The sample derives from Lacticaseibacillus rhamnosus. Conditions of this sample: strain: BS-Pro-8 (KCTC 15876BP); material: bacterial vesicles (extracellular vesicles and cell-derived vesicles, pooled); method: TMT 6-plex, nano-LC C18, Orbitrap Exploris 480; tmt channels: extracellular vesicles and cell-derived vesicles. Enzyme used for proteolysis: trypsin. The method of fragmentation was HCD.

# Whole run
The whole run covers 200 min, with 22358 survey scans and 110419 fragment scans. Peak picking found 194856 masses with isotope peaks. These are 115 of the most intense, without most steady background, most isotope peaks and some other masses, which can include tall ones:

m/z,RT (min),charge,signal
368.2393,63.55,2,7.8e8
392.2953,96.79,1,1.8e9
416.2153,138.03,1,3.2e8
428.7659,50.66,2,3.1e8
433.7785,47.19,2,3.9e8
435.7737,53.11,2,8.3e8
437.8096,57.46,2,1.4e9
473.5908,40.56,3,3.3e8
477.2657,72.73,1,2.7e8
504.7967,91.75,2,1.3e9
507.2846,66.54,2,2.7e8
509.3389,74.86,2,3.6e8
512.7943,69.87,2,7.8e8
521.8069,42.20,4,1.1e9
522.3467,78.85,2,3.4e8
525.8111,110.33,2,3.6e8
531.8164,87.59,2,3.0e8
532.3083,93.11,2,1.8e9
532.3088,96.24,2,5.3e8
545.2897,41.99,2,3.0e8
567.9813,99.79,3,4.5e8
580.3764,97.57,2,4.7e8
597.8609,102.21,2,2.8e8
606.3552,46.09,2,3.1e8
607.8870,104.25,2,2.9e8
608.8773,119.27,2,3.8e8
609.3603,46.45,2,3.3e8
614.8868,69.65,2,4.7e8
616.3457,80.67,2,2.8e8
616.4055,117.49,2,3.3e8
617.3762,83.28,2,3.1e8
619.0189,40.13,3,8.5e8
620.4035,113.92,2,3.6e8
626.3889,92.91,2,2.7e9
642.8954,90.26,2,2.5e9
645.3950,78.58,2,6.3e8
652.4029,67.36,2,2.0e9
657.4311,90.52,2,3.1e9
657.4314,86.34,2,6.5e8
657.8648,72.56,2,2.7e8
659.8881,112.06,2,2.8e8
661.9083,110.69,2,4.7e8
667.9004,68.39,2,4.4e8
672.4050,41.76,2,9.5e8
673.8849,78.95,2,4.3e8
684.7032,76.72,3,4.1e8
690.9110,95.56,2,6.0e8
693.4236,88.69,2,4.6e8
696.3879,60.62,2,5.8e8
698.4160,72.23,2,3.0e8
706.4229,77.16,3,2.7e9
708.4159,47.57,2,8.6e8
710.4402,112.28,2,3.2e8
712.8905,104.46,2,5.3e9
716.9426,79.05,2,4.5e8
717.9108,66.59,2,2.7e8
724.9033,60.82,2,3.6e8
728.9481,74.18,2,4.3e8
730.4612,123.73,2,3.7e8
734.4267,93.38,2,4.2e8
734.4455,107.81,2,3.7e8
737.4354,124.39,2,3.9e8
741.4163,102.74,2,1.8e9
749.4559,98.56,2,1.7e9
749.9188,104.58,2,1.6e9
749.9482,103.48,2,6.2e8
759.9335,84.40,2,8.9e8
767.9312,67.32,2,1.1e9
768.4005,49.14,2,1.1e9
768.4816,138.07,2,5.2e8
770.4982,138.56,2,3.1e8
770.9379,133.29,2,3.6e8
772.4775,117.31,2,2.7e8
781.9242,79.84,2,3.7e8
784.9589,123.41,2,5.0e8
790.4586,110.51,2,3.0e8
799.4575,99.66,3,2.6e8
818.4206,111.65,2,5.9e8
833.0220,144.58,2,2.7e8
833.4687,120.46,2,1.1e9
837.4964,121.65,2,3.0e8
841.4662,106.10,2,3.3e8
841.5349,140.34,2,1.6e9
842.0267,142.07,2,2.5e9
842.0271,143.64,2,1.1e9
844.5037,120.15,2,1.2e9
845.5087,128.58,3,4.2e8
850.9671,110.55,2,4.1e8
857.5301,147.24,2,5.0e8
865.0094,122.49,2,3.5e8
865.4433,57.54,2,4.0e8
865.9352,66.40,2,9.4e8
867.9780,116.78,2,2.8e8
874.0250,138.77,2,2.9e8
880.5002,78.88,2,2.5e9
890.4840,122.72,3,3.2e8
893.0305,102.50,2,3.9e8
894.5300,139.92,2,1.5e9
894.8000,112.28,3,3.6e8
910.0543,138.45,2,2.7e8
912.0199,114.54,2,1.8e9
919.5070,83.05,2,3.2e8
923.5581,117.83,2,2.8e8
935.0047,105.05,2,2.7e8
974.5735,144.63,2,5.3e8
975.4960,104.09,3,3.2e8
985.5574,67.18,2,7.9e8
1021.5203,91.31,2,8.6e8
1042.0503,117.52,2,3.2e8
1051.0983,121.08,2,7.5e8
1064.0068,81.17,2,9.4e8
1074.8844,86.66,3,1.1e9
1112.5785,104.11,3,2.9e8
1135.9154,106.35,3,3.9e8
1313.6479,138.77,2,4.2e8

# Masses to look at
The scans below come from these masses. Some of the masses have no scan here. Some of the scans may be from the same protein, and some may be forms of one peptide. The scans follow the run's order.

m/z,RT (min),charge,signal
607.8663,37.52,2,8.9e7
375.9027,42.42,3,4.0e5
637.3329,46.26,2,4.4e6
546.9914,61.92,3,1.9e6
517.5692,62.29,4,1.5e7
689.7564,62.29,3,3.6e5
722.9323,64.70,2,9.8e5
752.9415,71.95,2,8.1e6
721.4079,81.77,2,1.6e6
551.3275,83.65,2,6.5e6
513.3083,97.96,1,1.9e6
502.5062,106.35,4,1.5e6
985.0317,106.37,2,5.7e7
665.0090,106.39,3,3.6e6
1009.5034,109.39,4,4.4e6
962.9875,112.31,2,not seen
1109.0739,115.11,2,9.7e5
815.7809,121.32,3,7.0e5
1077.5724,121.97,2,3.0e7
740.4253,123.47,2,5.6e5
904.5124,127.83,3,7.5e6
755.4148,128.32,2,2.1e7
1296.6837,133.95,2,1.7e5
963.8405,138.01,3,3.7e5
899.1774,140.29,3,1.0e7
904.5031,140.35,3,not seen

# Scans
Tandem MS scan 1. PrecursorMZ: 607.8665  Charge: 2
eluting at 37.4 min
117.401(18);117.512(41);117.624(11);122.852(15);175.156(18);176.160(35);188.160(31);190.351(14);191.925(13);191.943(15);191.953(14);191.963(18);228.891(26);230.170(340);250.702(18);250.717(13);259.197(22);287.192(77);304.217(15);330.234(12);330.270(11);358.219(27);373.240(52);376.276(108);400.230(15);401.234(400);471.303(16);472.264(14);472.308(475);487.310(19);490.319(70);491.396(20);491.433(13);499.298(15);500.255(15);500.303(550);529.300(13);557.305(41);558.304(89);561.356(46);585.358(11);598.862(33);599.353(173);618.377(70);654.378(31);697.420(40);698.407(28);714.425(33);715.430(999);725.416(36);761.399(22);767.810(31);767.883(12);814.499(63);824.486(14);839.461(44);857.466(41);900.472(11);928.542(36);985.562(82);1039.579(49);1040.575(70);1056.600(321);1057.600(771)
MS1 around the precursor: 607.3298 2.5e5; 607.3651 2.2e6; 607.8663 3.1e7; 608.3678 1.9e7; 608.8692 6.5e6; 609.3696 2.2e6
Candidate sequences:
1. [+229.1629]-GNVPGANK[+229.1629], secure, 99%
Protein: Large ribosomal subunit protein uL3 (rplC, A0A0E3D3B9)
Assigned peaks: 230.170 is whole tag, 259.197 is a1, 287.192 is b1, 358.219 is y5 2+, 373.240 is a2, 376.276 is y1, 401.234 is b2, 472.308 is a3, 490.319 is y2, 500.303 is b3, 561.356 is y3, 598.862 is precursor-H2O 2+, 599.353 is precursor-NH3 2+, 618.377 is y4, 654.378 is b5, 697.420 is a6, 698.407 is y5-NH3, 715.430 is y5, 725.416 is b6, 814.499 is y6, 839.461 is b7, 928.542 is y7

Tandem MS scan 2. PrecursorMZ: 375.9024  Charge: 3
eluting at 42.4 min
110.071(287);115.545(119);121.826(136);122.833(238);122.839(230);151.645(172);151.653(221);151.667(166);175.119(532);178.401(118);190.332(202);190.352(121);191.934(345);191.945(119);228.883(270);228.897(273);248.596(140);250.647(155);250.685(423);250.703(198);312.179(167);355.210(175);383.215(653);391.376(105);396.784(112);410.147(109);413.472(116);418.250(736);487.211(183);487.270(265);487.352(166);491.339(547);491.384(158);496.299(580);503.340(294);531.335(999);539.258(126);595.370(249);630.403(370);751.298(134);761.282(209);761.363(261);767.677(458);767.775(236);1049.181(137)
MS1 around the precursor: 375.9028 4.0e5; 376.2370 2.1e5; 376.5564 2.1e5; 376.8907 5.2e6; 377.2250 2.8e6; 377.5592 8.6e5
Candidate sequences:
1. [+229.1629]-TSIVIAHR, secure, 99%
Protein: Multidrug resistance ABC transporter ATP-binding and permease protein (LRLFYP97_01587, A0A6N2YSP5)
Assigned peaks: 110.071 is immonium H, 175.119 is y1, 312.179 is y2, 383.215 is y3, 418.250 is b2, 496.299 is y4, 503.340 is a3, 531.335 is b3, 595.370 is y5, 630.403 is b4

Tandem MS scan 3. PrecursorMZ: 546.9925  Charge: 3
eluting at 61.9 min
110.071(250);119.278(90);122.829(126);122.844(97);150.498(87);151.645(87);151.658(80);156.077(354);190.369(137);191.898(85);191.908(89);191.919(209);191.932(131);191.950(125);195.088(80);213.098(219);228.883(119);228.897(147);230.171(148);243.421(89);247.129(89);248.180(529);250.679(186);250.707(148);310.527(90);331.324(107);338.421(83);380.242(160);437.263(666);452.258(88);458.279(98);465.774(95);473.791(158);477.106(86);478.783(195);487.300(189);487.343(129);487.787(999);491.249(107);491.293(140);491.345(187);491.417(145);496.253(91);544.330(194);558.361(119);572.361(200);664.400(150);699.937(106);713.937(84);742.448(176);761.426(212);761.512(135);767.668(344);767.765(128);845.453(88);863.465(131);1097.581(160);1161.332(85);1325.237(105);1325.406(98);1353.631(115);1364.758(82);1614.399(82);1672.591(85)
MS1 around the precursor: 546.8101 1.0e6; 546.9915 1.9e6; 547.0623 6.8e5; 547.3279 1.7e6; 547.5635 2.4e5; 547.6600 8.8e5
Candidate sequences:
1. [+229.1629]-EVLTNK[+229.1629]PSVGH, secure, 99%
Protein: Large ribosomal subunit protein uL3 (rplC, A0A0E3D3B9)
Assigned peaks: 110.071 is immonium H, 156.077 is y1, 195.088 is y2-H2O, 213.098 is y2, 230.171 is whole tag, 458.279 is b2, 496.253 is y5, 572.361 is b6 2+, 664.400 is b8 2+, 713.937 is b9 2+, 742.448 is b10 2+

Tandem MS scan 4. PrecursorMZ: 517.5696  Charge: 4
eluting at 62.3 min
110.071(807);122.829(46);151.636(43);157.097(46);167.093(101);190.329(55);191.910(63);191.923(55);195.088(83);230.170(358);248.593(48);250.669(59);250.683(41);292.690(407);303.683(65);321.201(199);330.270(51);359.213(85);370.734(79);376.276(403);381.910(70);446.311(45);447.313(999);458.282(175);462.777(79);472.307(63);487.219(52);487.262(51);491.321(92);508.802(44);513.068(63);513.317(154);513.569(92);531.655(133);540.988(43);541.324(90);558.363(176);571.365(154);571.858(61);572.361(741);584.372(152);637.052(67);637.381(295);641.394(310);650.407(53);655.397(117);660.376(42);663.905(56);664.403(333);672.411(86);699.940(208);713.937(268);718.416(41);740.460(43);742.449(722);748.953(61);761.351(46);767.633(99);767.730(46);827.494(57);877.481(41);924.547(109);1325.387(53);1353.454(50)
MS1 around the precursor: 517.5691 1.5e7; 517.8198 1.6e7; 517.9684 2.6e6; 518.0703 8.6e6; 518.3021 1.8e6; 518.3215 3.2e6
Compared with scan 3, the neutral mass is about 428.29 Da heavier. Shared peaks include scan 3's b2, b6 2+, b8 2+, b9 2+ and b10 2+. Moved by the same mass: scan 3's y1 to 584.372 (y3 here), y2 to 641.394 (y4 here), y5 to 924.547 (y7 here).
Candidate sequences:
1. [+229.1629]-EVLTNK[+229.1629]PSVGHAK[+229.1629], secure, 99%
Protein: Large ribosomal subunit protein uL3 (rplC, A0A0E3D3B9)
Assigned peaks: 110.071 is immonium H, 157.097 is int. VG, 167.093 is int. GH-CO, 195.088 is int. GH, 230.170 is whole tag, 292.690 is y3 2+, 321.201 is y4 2+, 359.213 is b1, 370.734 is y5 2+, 376.276 is y1, 447.313 is y2, 458.282 is b2, 462.777 is y7 2+, 472.307 is int. NK[+229.1629], 513.068 is precursor-H2O 4+, 513.317 is precursor-NH3 4+, 513.569 is precursor-NH3 4+ M+1, 540.988 is b11 3+, 571.365 is b3, 572.361 is b6 2+, 584.372 is y3, 641.394 is y4, 655.397 is b8-H2O 2+, 664.403 is b8 2+, 672.411 is b4, 713.937 is b9 2+, 740.460 is y5, 742.449 is b10 2+, 748.953 is y10 2+, 827.494 is y6, 924.547 is y7

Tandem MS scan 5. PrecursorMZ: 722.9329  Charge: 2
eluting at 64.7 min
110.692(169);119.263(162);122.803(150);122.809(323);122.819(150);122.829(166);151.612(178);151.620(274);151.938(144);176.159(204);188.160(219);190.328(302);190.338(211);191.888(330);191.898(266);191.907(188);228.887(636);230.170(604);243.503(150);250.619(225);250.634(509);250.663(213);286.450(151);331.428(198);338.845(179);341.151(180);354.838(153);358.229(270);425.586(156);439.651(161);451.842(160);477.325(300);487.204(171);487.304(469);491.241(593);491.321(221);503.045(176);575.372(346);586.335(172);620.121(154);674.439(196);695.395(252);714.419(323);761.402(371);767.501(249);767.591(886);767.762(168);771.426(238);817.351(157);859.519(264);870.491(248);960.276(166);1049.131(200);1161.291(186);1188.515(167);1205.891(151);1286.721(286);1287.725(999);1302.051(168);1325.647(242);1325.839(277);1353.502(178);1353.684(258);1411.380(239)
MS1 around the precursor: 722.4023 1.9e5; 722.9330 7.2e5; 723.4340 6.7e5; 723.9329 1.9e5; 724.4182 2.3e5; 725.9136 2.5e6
Candidate sequences:
1. [+229.1629]-QLN[+0.9840]NAVAGAK[+229.1629], outside chance, 25%
Protein: Peptidase (BWR10_12690, A0AAX0K0D9), if the peptide is right
Assigned peaks: 230.170 is whole tag, 358.229 is b1, 487.304 is y3-NH3, 575.372 is y4, 586.335 is b3, 674.439 is y5, 714.419 is precursor-NH3 2+, 771.426 is b5, 859.519 is y7, 870.491 is b6

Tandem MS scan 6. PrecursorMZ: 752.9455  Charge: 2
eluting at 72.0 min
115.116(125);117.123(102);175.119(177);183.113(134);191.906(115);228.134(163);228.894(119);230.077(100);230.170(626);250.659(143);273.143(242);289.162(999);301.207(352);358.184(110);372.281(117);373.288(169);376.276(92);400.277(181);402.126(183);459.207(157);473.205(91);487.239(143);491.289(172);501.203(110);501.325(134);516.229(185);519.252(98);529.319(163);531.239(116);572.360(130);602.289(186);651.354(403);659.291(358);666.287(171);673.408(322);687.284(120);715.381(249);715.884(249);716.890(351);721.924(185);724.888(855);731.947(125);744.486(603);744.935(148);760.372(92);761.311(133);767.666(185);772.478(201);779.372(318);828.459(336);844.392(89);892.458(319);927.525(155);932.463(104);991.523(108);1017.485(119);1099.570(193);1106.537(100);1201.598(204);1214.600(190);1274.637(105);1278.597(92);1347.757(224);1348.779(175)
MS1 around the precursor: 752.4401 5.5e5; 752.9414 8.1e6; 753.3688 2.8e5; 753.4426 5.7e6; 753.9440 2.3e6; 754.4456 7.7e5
Candidate sequences:
1. [+229.1629]-LADSIQNSAK[+229.1629], uncertain, 50%
2. [+229.1629]-M[+15.9949]SVLRTAALAAR, outside chance, 10%
More than one sequence is compatible with the scan.
Protein: Peptidase (BWR10_12690, A0AAX0K0D9), if the peptide is right
Assigned peaks for the leading candidate: 230.170 is whole tag, 376.276 is y1, 501.325 is a3, 529.319 is b3

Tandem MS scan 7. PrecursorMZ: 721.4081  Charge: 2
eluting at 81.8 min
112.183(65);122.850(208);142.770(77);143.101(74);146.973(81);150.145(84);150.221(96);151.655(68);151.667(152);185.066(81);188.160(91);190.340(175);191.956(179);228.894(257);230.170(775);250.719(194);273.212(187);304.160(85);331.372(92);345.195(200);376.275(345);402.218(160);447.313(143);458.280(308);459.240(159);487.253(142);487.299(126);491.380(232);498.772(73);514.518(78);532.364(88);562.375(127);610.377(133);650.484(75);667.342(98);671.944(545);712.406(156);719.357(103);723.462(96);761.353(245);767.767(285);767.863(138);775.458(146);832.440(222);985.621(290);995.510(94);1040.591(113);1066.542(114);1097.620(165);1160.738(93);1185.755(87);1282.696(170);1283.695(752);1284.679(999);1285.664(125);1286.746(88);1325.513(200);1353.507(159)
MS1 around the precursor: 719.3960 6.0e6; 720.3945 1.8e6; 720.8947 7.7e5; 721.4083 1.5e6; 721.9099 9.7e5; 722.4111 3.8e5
Candidate sequences:
1. [+229.1629]-DGGPYLYAK[+229.1629], secure, 99%
Protein: Amino acid permease (BWR10_05865, A0AAX0K4V0)
Assigned peaks: 230.170 is whole tag, 345.195 is b1, 376.275 is y1, 402.218 is b2, 447.313 is y2, 459.240 is b3, 610.377 is y3, 712.406 is precursor-H2O 2+, 719.357 is b5, 723.462 is y4, 832.440 is b6, 995.510 is b7, 1040.591 is y7, 1066.542 is b8, 1097.620 is y8

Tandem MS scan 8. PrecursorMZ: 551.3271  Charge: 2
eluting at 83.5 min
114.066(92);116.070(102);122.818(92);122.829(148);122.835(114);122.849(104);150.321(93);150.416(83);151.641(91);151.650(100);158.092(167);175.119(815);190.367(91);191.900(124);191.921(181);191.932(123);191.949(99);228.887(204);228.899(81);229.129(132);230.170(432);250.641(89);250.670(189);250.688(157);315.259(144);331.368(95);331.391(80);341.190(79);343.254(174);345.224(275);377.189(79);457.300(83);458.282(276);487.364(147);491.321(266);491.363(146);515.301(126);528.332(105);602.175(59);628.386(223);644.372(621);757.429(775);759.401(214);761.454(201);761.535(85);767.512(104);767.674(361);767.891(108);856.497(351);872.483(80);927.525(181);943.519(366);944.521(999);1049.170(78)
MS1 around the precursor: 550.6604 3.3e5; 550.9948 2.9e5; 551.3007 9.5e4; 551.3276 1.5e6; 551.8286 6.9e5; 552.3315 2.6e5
Candidate sequences:
1. [+229.1629]-IDGLEVAR, secure, 99%
Protein: Transcriptional regulatory protein WalR (BWR10_13780, A0A0D6U9M2)
Assigned peaks: 158.092 is y1-NH3, 175.119 is y1, 229.129 is y2-NH3, 230.170 is whole tag, 315.259 is a1, 343.254 is b1, 345.224 is y3, 458.282 is b2, 515.301 is b3, 628.386 is b4, 644.372 is y6, 757.429 is b5, 759.401 is y7, 856.497 is b6

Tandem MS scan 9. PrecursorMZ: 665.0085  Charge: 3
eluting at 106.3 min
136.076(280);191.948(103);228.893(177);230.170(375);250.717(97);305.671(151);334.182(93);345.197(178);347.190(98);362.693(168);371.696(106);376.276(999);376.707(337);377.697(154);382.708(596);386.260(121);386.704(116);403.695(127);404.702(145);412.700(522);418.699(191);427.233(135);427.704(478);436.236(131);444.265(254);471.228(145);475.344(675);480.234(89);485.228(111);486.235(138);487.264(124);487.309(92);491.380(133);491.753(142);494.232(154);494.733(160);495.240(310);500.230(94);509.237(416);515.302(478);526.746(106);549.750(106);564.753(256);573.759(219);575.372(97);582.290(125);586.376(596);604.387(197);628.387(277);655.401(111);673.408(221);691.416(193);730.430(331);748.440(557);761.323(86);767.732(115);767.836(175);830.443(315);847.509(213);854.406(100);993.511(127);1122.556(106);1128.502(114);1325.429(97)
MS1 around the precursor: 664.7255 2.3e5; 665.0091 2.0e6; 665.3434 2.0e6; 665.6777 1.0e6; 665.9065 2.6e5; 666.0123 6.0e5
Candidate sequences: no peptide assigned

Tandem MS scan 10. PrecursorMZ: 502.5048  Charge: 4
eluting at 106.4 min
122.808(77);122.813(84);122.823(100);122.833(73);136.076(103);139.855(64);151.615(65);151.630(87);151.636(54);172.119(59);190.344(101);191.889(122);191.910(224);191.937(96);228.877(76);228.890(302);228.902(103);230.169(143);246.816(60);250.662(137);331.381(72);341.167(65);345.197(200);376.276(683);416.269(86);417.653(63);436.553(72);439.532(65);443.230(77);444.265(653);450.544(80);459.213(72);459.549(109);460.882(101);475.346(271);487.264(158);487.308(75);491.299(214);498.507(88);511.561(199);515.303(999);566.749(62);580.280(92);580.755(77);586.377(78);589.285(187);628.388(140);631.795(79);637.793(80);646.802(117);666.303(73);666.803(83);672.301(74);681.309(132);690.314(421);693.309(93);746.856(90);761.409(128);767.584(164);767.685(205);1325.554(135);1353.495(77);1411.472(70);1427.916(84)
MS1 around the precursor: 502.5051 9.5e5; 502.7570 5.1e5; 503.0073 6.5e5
Candidate sequences:
1. [+229.1629]-DVALSDYEVGSEVK[+229.1629] plus a calcium ion in place of two protons (+37.947 Da), site not determined, probable, 90%
Protein: Large ribosomal subunit protein uL3 (rplC, A0A0E3D3B9)
Assigned peaks: 136.076 is immonium Y, 230.169 is whole tag, 345.197 is b1, 376.276 is y1, 416.269 is a2, 443.230 is y6 2+, 444.265 is b2, 475.346 is y2, 487.308 is a3, 515.303 is b3, 580.280 is y8-H2O 2+, 589.285 is y8 2+, 628.388 is b4, 637.793 is y9-H2O 2+, 646.802 is y9 2+, 681.309 is y10-H2O 2+, 690.314 is y10 2+, 746.856 is y11 2+

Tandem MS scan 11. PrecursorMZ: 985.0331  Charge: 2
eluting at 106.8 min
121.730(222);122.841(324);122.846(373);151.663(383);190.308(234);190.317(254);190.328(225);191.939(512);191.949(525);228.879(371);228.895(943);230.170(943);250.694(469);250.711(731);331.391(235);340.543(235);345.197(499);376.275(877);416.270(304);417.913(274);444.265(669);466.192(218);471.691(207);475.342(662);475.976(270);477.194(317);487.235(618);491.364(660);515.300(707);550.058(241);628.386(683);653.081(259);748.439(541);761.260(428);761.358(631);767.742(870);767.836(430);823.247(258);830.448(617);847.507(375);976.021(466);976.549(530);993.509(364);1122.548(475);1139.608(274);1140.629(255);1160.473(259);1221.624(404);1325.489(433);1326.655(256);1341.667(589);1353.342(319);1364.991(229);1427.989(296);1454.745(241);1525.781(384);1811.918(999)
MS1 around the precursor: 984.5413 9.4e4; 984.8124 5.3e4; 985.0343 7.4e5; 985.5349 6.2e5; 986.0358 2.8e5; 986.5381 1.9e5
Against scan 10, the neutral mass is about 37.94 Da lighter. Shared peaks include scan 10's b1, b2, b3, b4, y1 and y2.
Candidate sequences:
1. [+229.1629]-DVALSDYEVGSEVK[+229.1629], secure, 99%
Protein: Large ribosomal subunit protein uL3 (rplC, A0A0E3D3B9)
Assigned peaks: 230.170 is whole tag, 345.197 is b1, 376.275 is y1, 416.270 is a2, 444.265 is b2, 475.342 is y2, 515.300 is b3, 628.386 is b4, 748.439 is y5, 830.448 is b6, 847.507 is y6, 976.021 is precursor-H2O 2+, 976.549 is y7, 993.509 is b7, 1122.548 is b8, 1139.608 is y8, 1221.624 is b9, 1341.667 is y10, 1454.745 is y11, 1525.781 is y12

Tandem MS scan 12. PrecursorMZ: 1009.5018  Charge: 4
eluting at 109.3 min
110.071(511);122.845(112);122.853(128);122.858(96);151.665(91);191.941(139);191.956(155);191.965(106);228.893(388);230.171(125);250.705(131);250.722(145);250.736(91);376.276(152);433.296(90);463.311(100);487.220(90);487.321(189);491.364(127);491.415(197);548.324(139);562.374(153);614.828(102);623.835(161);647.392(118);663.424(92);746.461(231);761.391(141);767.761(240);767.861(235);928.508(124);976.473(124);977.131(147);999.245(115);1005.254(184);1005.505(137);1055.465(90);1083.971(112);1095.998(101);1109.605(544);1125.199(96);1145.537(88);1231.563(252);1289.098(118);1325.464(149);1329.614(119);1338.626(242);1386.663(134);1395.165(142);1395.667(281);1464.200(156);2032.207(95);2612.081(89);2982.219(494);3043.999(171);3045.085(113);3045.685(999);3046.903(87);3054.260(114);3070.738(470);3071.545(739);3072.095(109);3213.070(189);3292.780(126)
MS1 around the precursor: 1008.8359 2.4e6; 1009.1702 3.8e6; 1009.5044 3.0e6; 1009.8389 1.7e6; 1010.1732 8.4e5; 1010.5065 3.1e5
Candidate sequences:
1. [+229.1629]-TSSANAAGSEEDEANRELEVGDLTIHPDAYTVSK[+229.1629], probable, 90%
Protein: Transcriptional regulatory protein WalR (BWR10_13780, A0A0D6U9M2)
Assigned peaks: 110.071 is immonium H, 230.171 is whole tag, 376.276 is y1, 463.311 is y2, 562.374 is y3, 614.828 is y9-H2O 2+, 623.835 is y9 2+, 663.424 is y4, 761.391 is b6, 1005.254 is precursor-NH3 4+, 1005.505 is precursor-NH3 4+ M+1, 1095.998 is b19 2+, 1109.605 is y8, 1145.537 is b20 2+, 1231.563 is b22 2+, 1329.614 is b24-H2O 2+, 1338.626 is b24 2+, 1386.663 is b25-NH3 2+, 1395.165 is b25 2+, 1395.667 is b25 2+ M+1

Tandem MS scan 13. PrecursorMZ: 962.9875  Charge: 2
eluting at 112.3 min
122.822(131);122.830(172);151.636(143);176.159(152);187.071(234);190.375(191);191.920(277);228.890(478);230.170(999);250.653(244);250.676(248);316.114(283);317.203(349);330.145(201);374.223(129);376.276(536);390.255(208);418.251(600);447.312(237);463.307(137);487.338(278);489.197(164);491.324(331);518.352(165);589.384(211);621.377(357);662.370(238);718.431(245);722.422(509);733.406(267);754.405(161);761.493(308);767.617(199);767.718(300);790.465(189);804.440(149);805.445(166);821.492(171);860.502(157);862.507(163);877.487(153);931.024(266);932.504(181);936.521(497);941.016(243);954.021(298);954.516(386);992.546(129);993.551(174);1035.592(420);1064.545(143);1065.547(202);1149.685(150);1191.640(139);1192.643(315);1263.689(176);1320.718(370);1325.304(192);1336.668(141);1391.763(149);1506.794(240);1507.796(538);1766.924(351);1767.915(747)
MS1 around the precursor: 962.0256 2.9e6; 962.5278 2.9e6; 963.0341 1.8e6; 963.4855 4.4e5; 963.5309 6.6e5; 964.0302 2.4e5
Candidate sequences:
1. ADEFAAGDIVDVTGTSK[+229.1629], secure, 99%
Protein: Large ribosomal subunit protein uL3 (rplC, A0A0E3D3B9)
Assigned peaks: 187.071 is b2, 230.170 is whole tag, 316.114 is b3, 376.276 is y1, 463.307 is y2, 621.377 is y4, 722.422 is y5, 821.492 is y6, 936.521 is y7, 1035.592 is y8, 1263.689 is y10, 1320.718 is y11, 1391.763 is y12

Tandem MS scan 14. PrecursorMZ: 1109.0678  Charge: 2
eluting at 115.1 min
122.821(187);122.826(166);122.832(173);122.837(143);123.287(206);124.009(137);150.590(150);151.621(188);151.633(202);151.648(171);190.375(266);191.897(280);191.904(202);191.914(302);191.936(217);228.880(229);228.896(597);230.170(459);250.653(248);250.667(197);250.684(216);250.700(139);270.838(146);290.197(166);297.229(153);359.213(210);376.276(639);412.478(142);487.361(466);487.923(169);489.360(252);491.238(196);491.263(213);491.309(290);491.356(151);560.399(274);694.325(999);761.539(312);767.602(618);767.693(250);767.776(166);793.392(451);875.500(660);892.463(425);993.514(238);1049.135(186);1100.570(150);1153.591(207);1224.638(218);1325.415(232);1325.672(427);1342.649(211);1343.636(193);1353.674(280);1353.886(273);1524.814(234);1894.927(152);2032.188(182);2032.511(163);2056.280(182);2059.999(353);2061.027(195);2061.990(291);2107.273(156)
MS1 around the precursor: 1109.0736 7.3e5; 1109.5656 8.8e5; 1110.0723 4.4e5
Candidate sequences:
1. [+229.1629]-EGYDVVTAYDGEEALK[+229.1629], secure, 99%
Protein: Transcriptional regulatory protein WalR (BWR10_13780, A0A0D6U9M2)
Assigned peaks: 230.170 is whole tag, 359.213 is b1, 376.276 is y1, 489.360 is y2, 560.399 is y3, 694.325 is b4, 793.392 is b5, 875.500 is y6, 892.463 is b6, 993.514 is b7, 1100.570 is precursor-NH3 2+, 1153.591 is y8, 1224.638 is y9, 1325.672 is y10, 1342.649 is b10

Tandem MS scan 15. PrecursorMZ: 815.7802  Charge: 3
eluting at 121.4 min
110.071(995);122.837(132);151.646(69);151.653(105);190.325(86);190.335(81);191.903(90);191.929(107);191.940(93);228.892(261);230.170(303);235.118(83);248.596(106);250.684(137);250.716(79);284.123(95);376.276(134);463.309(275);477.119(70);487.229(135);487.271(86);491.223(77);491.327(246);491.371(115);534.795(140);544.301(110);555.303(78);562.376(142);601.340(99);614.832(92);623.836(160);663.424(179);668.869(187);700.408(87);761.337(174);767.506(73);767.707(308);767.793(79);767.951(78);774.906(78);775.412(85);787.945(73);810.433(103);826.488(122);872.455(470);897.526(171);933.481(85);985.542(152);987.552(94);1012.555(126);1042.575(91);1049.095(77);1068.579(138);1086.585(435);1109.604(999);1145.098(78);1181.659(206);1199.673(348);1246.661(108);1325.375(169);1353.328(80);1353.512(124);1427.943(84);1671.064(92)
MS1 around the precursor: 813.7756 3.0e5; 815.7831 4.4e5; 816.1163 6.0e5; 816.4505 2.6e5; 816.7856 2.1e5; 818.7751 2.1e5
Compared with scan 12, the neutral mass is about 1589.66 Da lighter. Recurring here: scan 12's y1, y2, y3, y4, y8 and y9 2+.
Candidate sequences:
1. [+229.1629]-ELEVGDLTIHPDAYTVSK[+229.1629], secure, 99%
Protein: Transcriptional regulatory protein WalR (BWR10_13780, A0A0D6U9M2)
Assigned peaks: 110.071 is immonium H, 230.170 is whole tag, 235.118 is int. HP, 284.123 is int. PDA, 376.276 is y1, 463.309 is y2, 555.303 is y8 2+, 562.376 is y3, 601.340 is b3, 614.832 is y9-H2O 2+, 623.836 is y9 2+, 663.424 is y4, 668.869 is b10 2+, 700.408 is b4, 774.906 is b12 2+, 775.412 is b12 2+ M+1, 810.433 is b13 2+, 826.488 is y5, 872.455 is b6, 897.526 is y6, 933.481 is b15-H2O 2+, 985.542 is b7, 1012.555 is y7, 1068.579 is b8-H2O, 1086.585 is b8, 1109.604 is y8, 1181.659 is b9-H2O, 1199.673 is b9, 1246.661 is y9

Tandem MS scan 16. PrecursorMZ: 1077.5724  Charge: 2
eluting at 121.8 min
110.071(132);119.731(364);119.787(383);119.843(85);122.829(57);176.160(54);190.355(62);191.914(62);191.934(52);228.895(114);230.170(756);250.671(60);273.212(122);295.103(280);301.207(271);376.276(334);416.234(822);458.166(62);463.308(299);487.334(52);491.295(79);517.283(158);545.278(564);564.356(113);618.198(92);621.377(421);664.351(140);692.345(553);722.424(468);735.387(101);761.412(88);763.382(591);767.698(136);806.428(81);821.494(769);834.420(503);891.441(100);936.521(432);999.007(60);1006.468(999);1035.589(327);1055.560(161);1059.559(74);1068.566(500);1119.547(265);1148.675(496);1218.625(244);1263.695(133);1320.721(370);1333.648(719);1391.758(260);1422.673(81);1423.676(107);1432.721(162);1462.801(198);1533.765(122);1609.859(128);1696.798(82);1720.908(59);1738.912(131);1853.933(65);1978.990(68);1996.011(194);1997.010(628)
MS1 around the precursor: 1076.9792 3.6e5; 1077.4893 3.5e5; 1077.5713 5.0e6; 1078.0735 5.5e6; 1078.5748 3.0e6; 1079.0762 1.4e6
Relative to scan 13, this peptide measures about 229.17 Da heavier. The peaks in common include scan 13's y4, y5, y6, y7, y8, y10, y11 and y12. Shifted by that mass: that scan's b2 to 416.234, b3 to 545.278.
Candidate sequences:
1. [+229.1629]-ADEFAAGDIVDVTGTSK[+229.1629], secure, 99%
Protein: Large ribosomal subunit protein uL3 (rplC, A0A0E3D3B9)
Assigned peaks: 230.170 is whole tag, 273.212 is a1, 301.207 is b1, 376.276 is y1, 416.234 is b2, 463.308 is y2, 517.283 is a3, 545.278 is b3, 564.356 is y3, 621.377 is y4, 664.351 is a4, 692.345 is b4, 722.424 is y5, 735.387 is a5, 763.382 is b5, 806.428 is a6, 821.494 is y6, 834.420 is b6, 891.441 is b7, 936.521 is y7, 1006.468 is b8, 1035.589 is y8, 1068.566 is precursor-H2O 2+, 1119.547 is b9, 1148.675 is y9, 1218.625 is b10, 1263.695 is y10, 1320.721 is y11, 1333.648 is b11, 1391.758 is y12, 1432.721 is b12, 1462.801 is y13, 1533.765 is b13, 1609.859 is y14, 1720.908 is y15-H2O, 1738.912 is y15, 1853.933 is y16

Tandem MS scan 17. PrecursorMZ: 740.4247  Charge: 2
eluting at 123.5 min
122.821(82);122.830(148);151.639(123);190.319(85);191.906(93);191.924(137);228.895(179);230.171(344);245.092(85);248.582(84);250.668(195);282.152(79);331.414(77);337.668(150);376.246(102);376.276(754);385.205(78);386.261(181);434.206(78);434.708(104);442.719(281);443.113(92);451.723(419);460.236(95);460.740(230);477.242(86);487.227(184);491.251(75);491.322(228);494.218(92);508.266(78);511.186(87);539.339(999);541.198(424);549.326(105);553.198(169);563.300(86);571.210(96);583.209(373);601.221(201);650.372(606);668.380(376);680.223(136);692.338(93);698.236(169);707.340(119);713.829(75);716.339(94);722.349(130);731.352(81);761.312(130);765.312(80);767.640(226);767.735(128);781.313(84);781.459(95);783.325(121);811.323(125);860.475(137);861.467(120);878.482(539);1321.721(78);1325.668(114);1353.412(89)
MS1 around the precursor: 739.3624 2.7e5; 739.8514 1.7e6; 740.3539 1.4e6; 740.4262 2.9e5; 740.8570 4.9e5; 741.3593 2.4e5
Candidate sequences: unassigned

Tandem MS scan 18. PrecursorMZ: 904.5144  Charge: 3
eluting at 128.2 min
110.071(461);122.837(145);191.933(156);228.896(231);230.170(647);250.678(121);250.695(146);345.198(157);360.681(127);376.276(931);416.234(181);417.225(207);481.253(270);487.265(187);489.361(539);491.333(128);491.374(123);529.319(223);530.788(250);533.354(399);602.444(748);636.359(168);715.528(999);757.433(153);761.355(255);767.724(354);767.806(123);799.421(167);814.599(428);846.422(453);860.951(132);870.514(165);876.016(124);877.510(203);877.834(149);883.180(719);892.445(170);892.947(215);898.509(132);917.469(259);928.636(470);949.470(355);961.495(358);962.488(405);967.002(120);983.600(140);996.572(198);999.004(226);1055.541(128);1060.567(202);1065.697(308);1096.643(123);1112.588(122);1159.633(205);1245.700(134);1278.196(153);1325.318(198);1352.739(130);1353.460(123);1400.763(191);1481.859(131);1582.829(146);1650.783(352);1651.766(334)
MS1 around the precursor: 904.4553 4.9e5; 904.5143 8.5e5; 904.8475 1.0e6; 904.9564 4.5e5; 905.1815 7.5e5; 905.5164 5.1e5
Candidate sequences:
1. [+229.1629]-TM[+15.9949]QNLQVVAADTEHNVLLIK[+229.1629], secure, 99%
Protein: Large ribosomal subunit protein uL3 (rplC, A0A0E3D3B9)
Assigned peaks: 110.071 is immonium H, 230.170 is whole tag, 376.276 is y1, 489.361 is y2, 533.354 is y7 2+, 602.444 is y3, 715.528 is y4, 814.599 is y5, 876.016 is y14 2+, 883.180 is precursor-CH4SO 3+, 892.445 is b14 2+, 892.947 is b14 2+ M+1, 898.509 is precursor-H2O 3+, 928.636 is y6, 949.470 is b15 2+, 961.495 is b6, 996.572 is b7-CH4SO, 999.004 is b16 2+, 1055.541 is b17 2+, 1060.567 is b7, 1065.697 is y7, 1159.633 is b8, 1352.739 is b11-CH4SO, 1481.859 is y11, 1582.829 is b13-CH4SO

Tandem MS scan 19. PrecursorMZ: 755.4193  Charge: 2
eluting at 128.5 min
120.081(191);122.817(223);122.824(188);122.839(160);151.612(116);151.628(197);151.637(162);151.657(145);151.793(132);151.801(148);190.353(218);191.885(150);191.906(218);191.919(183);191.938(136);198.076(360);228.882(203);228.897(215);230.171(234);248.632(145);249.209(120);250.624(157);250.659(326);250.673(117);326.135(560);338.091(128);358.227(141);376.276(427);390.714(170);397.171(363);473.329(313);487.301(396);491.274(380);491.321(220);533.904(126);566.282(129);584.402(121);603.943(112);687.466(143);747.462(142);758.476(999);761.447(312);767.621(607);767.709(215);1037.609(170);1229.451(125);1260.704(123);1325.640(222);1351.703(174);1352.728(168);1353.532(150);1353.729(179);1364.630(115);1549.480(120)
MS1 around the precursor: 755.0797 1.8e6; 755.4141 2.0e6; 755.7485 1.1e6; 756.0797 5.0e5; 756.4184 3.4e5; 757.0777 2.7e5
Candidate sequences: none found

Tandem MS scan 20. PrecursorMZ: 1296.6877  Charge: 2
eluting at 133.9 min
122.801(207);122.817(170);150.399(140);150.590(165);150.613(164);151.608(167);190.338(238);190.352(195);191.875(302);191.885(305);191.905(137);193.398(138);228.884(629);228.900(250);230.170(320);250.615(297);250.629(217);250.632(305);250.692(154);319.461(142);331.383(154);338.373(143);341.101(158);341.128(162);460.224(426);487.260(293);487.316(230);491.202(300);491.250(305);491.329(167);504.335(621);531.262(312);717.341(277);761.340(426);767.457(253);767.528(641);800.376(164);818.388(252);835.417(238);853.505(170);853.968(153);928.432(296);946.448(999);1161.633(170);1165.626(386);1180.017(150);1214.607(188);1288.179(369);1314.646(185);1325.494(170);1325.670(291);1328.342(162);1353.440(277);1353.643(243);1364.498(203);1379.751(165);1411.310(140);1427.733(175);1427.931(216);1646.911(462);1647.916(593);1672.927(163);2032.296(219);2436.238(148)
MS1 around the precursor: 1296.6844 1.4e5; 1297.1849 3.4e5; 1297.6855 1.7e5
Candidate sequences:
1. [+229.1629]-DDAWTQPVATLGSSLTTDQK[+229.1629], probable, 90%
Protein: Peptidase (BWR10_12690, A0AAX0K0D9)
Assigned peaks: 230.170 is whole tag, 460.224 is b2, 504.335 is y2, 531.262 is b3, 717.341 is b4, 800.376 is b5-H2O, 818.388 is b5, 928.432 is b6-H2O, 946.448 is b6, 1165.626 is y9, 1288.179 is precursor-NH3 2+, 1314.646 is b10, 1379.751 is y11, 1427.733 is b11, 1646.911 is y14, 1647.916 is y14 M+1

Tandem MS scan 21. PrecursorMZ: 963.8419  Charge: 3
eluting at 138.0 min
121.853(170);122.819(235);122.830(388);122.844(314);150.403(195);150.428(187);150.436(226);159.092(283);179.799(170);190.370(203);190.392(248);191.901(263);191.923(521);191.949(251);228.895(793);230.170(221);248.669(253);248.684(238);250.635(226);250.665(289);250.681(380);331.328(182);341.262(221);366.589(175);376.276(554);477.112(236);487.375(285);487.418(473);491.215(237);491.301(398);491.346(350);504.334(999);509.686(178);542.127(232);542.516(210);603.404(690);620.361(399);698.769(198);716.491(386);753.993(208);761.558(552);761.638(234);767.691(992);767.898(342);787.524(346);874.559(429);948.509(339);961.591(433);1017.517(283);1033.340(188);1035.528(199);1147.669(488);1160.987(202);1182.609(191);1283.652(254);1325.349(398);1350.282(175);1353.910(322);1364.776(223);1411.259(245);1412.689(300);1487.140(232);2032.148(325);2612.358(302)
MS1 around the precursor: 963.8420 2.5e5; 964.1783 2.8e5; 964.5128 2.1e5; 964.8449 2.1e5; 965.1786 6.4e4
Candidate sequences:
1. [+229.1629]-YLNPSGSSFTESSGVWSSALVQK[+229.1629], secure, 99%
Protein: Peptidase (BWR10_12690, A0AAX0K0D9)
Assigned peaks: 159.092 is immonium W, 230.170 is whole tag, 376.276 is y1, 504.334 is y2, 603.404 is y3, 620.361 is b3, 716.491 is y4, 787.524 is y5, 874.559 is y6, 948.509 is b7, 961.591 is y7, 1017.517 is b8-H2O, 1035.528 is b8, 1147.669 is y8, 1182.609 is b9, 1283.652 is b10, 1412.689 is b11

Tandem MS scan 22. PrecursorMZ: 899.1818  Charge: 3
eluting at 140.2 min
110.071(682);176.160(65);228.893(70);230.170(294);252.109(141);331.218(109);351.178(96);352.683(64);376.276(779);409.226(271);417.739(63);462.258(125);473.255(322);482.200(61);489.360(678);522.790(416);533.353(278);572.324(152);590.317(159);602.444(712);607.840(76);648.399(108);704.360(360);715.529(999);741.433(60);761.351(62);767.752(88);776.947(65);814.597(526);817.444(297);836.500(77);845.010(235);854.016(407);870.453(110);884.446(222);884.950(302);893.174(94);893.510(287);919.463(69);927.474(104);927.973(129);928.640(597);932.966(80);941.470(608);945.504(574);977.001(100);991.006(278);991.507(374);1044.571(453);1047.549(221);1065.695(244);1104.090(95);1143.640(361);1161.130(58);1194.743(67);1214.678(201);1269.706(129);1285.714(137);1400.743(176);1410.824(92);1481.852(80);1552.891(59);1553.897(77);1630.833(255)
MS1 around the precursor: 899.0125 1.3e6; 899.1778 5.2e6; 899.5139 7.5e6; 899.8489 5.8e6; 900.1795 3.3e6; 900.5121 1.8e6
Compared with scan 18, this peptide measures about 16.00 Da lighter. Recurring here: scan 18's y2, y3, y4, y5, y6, y7, y7 2+ and y11. Shifted by that mass, divided by the ion's charge: scan 18's b6 to 945.504, b7 to 1044.571, b8 to 1143.640, b14 2+ to 884.446, b15 2+ to 941.470.
Candidate sequences:
1. [+229.1629]-TMQNLQVVAADTEHNVLLIK[+229.1629], secure, 99%
Protein: Large ribosomal subunit protein uL3 (rplC, A0A0E3D3B9)
Assigned peaks: 110.071 is immonium H, 230.170 is whole tag, 252.109 is int. HN, 331.218 is b1, 351.178 is int. HNV, 376.276 is y1, 462.258 is b2, 482.200 is int. TEHN, 489.360 is y2, 533.353 is y7 2+, 590.317 is b3, 602.444 is y3, 648.399 is y9 2+, 704.360 is b4, 715.529 is y4, 741.433 is y11 2+, 776.947 is y12 2+, 814.597 is y5, 817.444 is b5, 884.446 is b14 2+, 884.950 is b14 2+ M+1, 893.174 is precursor-H2O 3+, 893.510 is precursor-NH3 3+, 928.640 is y6, 932.966 is b15-NH3 2+, 941.470 is b15 2+, 945.504 is b6, 991.006 is b16 2+, 991.507 is b16 2+ M+1, 1044.571 is b7, 1047.549 is b17 2+, 1065.695 is y7, 1104.090 is b18 2+, 1143.640 is b8, 1194.743 is y8, 1214.678 is b9, 1285.714 is b10, 1400.743 is b11, 1410.824 is y10, 1481.852 is y11, 1552.891 is y12, 1553.897 is y12 M+1, 1630.833 is b13

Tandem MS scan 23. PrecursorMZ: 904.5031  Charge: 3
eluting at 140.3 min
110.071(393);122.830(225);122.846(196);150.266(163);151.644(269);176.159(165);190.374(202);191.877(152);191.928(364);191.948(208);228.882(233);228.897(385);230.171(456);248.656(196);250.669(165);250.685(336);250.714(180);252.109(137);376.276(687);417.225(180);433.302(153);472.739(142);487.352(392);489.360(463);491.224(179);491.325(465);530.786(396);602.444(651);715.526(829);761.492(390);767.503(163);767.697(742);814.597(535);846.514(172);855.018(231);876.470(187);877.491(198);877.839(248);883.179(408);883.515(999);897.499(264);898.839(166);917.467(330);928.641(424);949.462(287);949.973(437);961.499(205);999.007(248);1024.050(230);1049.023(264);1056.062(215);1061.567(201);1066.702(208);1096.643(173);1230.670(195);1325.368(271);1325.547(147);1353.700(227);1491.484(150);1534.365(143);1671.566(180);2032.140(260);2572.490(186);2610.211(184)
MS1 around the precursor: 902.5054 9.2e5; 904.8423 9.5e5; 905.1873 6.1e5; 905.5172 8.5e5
The same precursor as scan 18, but 12 min later. The peaks in common include scan 18's b15 2+, b16 2+, y1, y2, y3, y4, y5 and y6.
Candidate sequences:
1. [+229.1629]-TM[+15.9949]QNLQVVAADTEHNVLLIK[+229.1629], probable, 90%
Protein: Large ribosomal subunit protein uL3 (rplC, A0A0E3D3B9)
Assigned peaks: 110.071 is immonium H, 230.171 is whole tag, 376.276 is y1, 489.360 is y2, 602.444 is y3, 715.526 is y4, 814.597 is y5, 883.179 is precursor-CH4SO 3+, 883.515 is precursor-CH4SO 3+ M+1, 897.499 is b6-CH4SO, 898.839 is precursor-NH3 3+, 928.641 is y6, 949.462 is b15 2+, 949.973 is b15 2+ M+1, 961.499 is b6, 999.007 is b16 2+, 1230.670 is b9

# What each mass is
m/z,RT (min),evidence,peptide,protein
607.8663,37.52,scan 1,[+229.1629]-GNVPGANK[+229.1629],rplC
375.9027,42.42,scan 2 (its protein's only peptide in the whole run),[+229.1629]-TSIVIAHR,Multidrug resistance ABC transporter ATP-binding and permease protein (A0A6N2YSP5) (rests on one peptide)
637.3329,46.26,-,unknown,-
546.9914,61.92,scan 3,[+229.1629]-EVLTNK[+229.1629]PSVGH,rplC
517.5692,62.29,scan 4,[+229.1629]-EVLTNK[+229.1629]PSVGHAK[+229.1629],rplC
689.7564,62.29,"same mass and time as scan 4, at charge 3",[+229.1629]-EVLTNK[+229.1629]PSVGHAK[+229.1629],rplC
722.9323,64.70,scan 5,[+229.1629]-QLN[+0.9840]NAVAGAK[+229.1629] (only a guess),"Peptidase (A0AAX0K0D9), if the peptide is right"
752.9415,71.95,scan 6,[+229.1629]-LADSIQNSAK[+229.1629] (only a guess),"Peptidase (A0AAX0K0D9), if the peptide is right"
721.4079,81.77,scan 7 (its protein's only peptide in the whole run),[+229.1629]-DGGPYLYAK[+229.1629],Amino acid permease (A0AAX0K4V0) (rests on one peptide)
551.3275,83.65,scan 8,[+229.1629]-IDGLEVAR,Transcriptional regulatory protein WalR (A0A0D6U9M2)
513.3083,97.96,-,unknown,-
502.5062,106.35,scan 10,"[+229.1629]-DVALSDYEVGSEVK[+229.1629] and a calcium ion in place of two protons (+37.947 Da), position not fixed by the fragments",rplC
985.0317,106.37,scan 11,[+229.1629]-DVALSDYEVGSEVK[+229.1629],rplC
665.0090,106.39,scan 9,unknown,-
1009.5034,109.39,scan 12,[+229.1629]-TSSANAAGSEEDEANRELEVGDLTIHPDAYTVSK[+229.1629],Transcriptional regulatory protein WalR (A0A0D6U9M2)
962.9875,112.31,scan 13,ADEFAAGDIVDVTGTSK[+229.1629],rplC
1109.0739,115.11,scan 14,[+229.1629]-EGYDVVTAYDGEEALK[+229.1629],Transcriptional regulatory protein WalR (A0A0D6U9M2)
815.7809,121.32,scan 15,[+229.1629]-ELEVGDLTIHPDAYTVSK[+229.1629],Transcriptional regulatory protein WalR (A0A0D6U9M2)
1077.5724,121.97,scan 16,[+229.1629]-ADEFAAGDIVDVTGTSK[+229.1629],rplC
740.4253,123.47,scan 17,unknown,-
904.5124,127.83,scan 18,[+229.1629]-TM[+15.9949]QNLQVVAADTEHNVLLIK[+229.1629],rplC
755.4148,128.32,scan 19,unknown,-
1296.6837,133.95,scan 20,[+229.1629]-DDAWTQPVATLGSSLTTDQK[+229.1629],Peptidase (A0AAX0K0D9)
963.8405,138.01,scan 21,[+229.1629]-YLNPSGSSFTESSGVWSSALVQK[+229.1629],Peptidase (A0AAX0K0D9)
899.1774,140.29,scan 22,[+229.1629]-TMQNLQVVAADTEHNVLLIK[+229.1629],rplC
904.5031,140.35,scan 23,[+229.1629]-TM[+15.9949]QNLQVVAADTEHNVLLIK[+229.1629],rplC

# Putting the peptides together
- Scans 1, 3, 4, 10, 11, 13, 16, 18, 22 and 23: 6 peptides of Large ribosomal subunit protein uL3 (rplC, A0A0E3D3B9). These scans cover residues 59-71, 86-116 and 170-197 of its 210 residues.
- Scans 8, 12, 14 and 15: 4 peptides of Transcriptional regulatory protein WalR (BWR10_13780, A0A0D6U9M2). These scans cover residues 25-40, 59-66 and 120-153 of its 237 residues.
- Scans 20 and 21: 2 peptides of Peptidase (BWR10_12690, A0AAX0K0D9). These scans cover residues 28-47 and 76-98 of its 327 residues. Scans 5 and 6 may belong here too.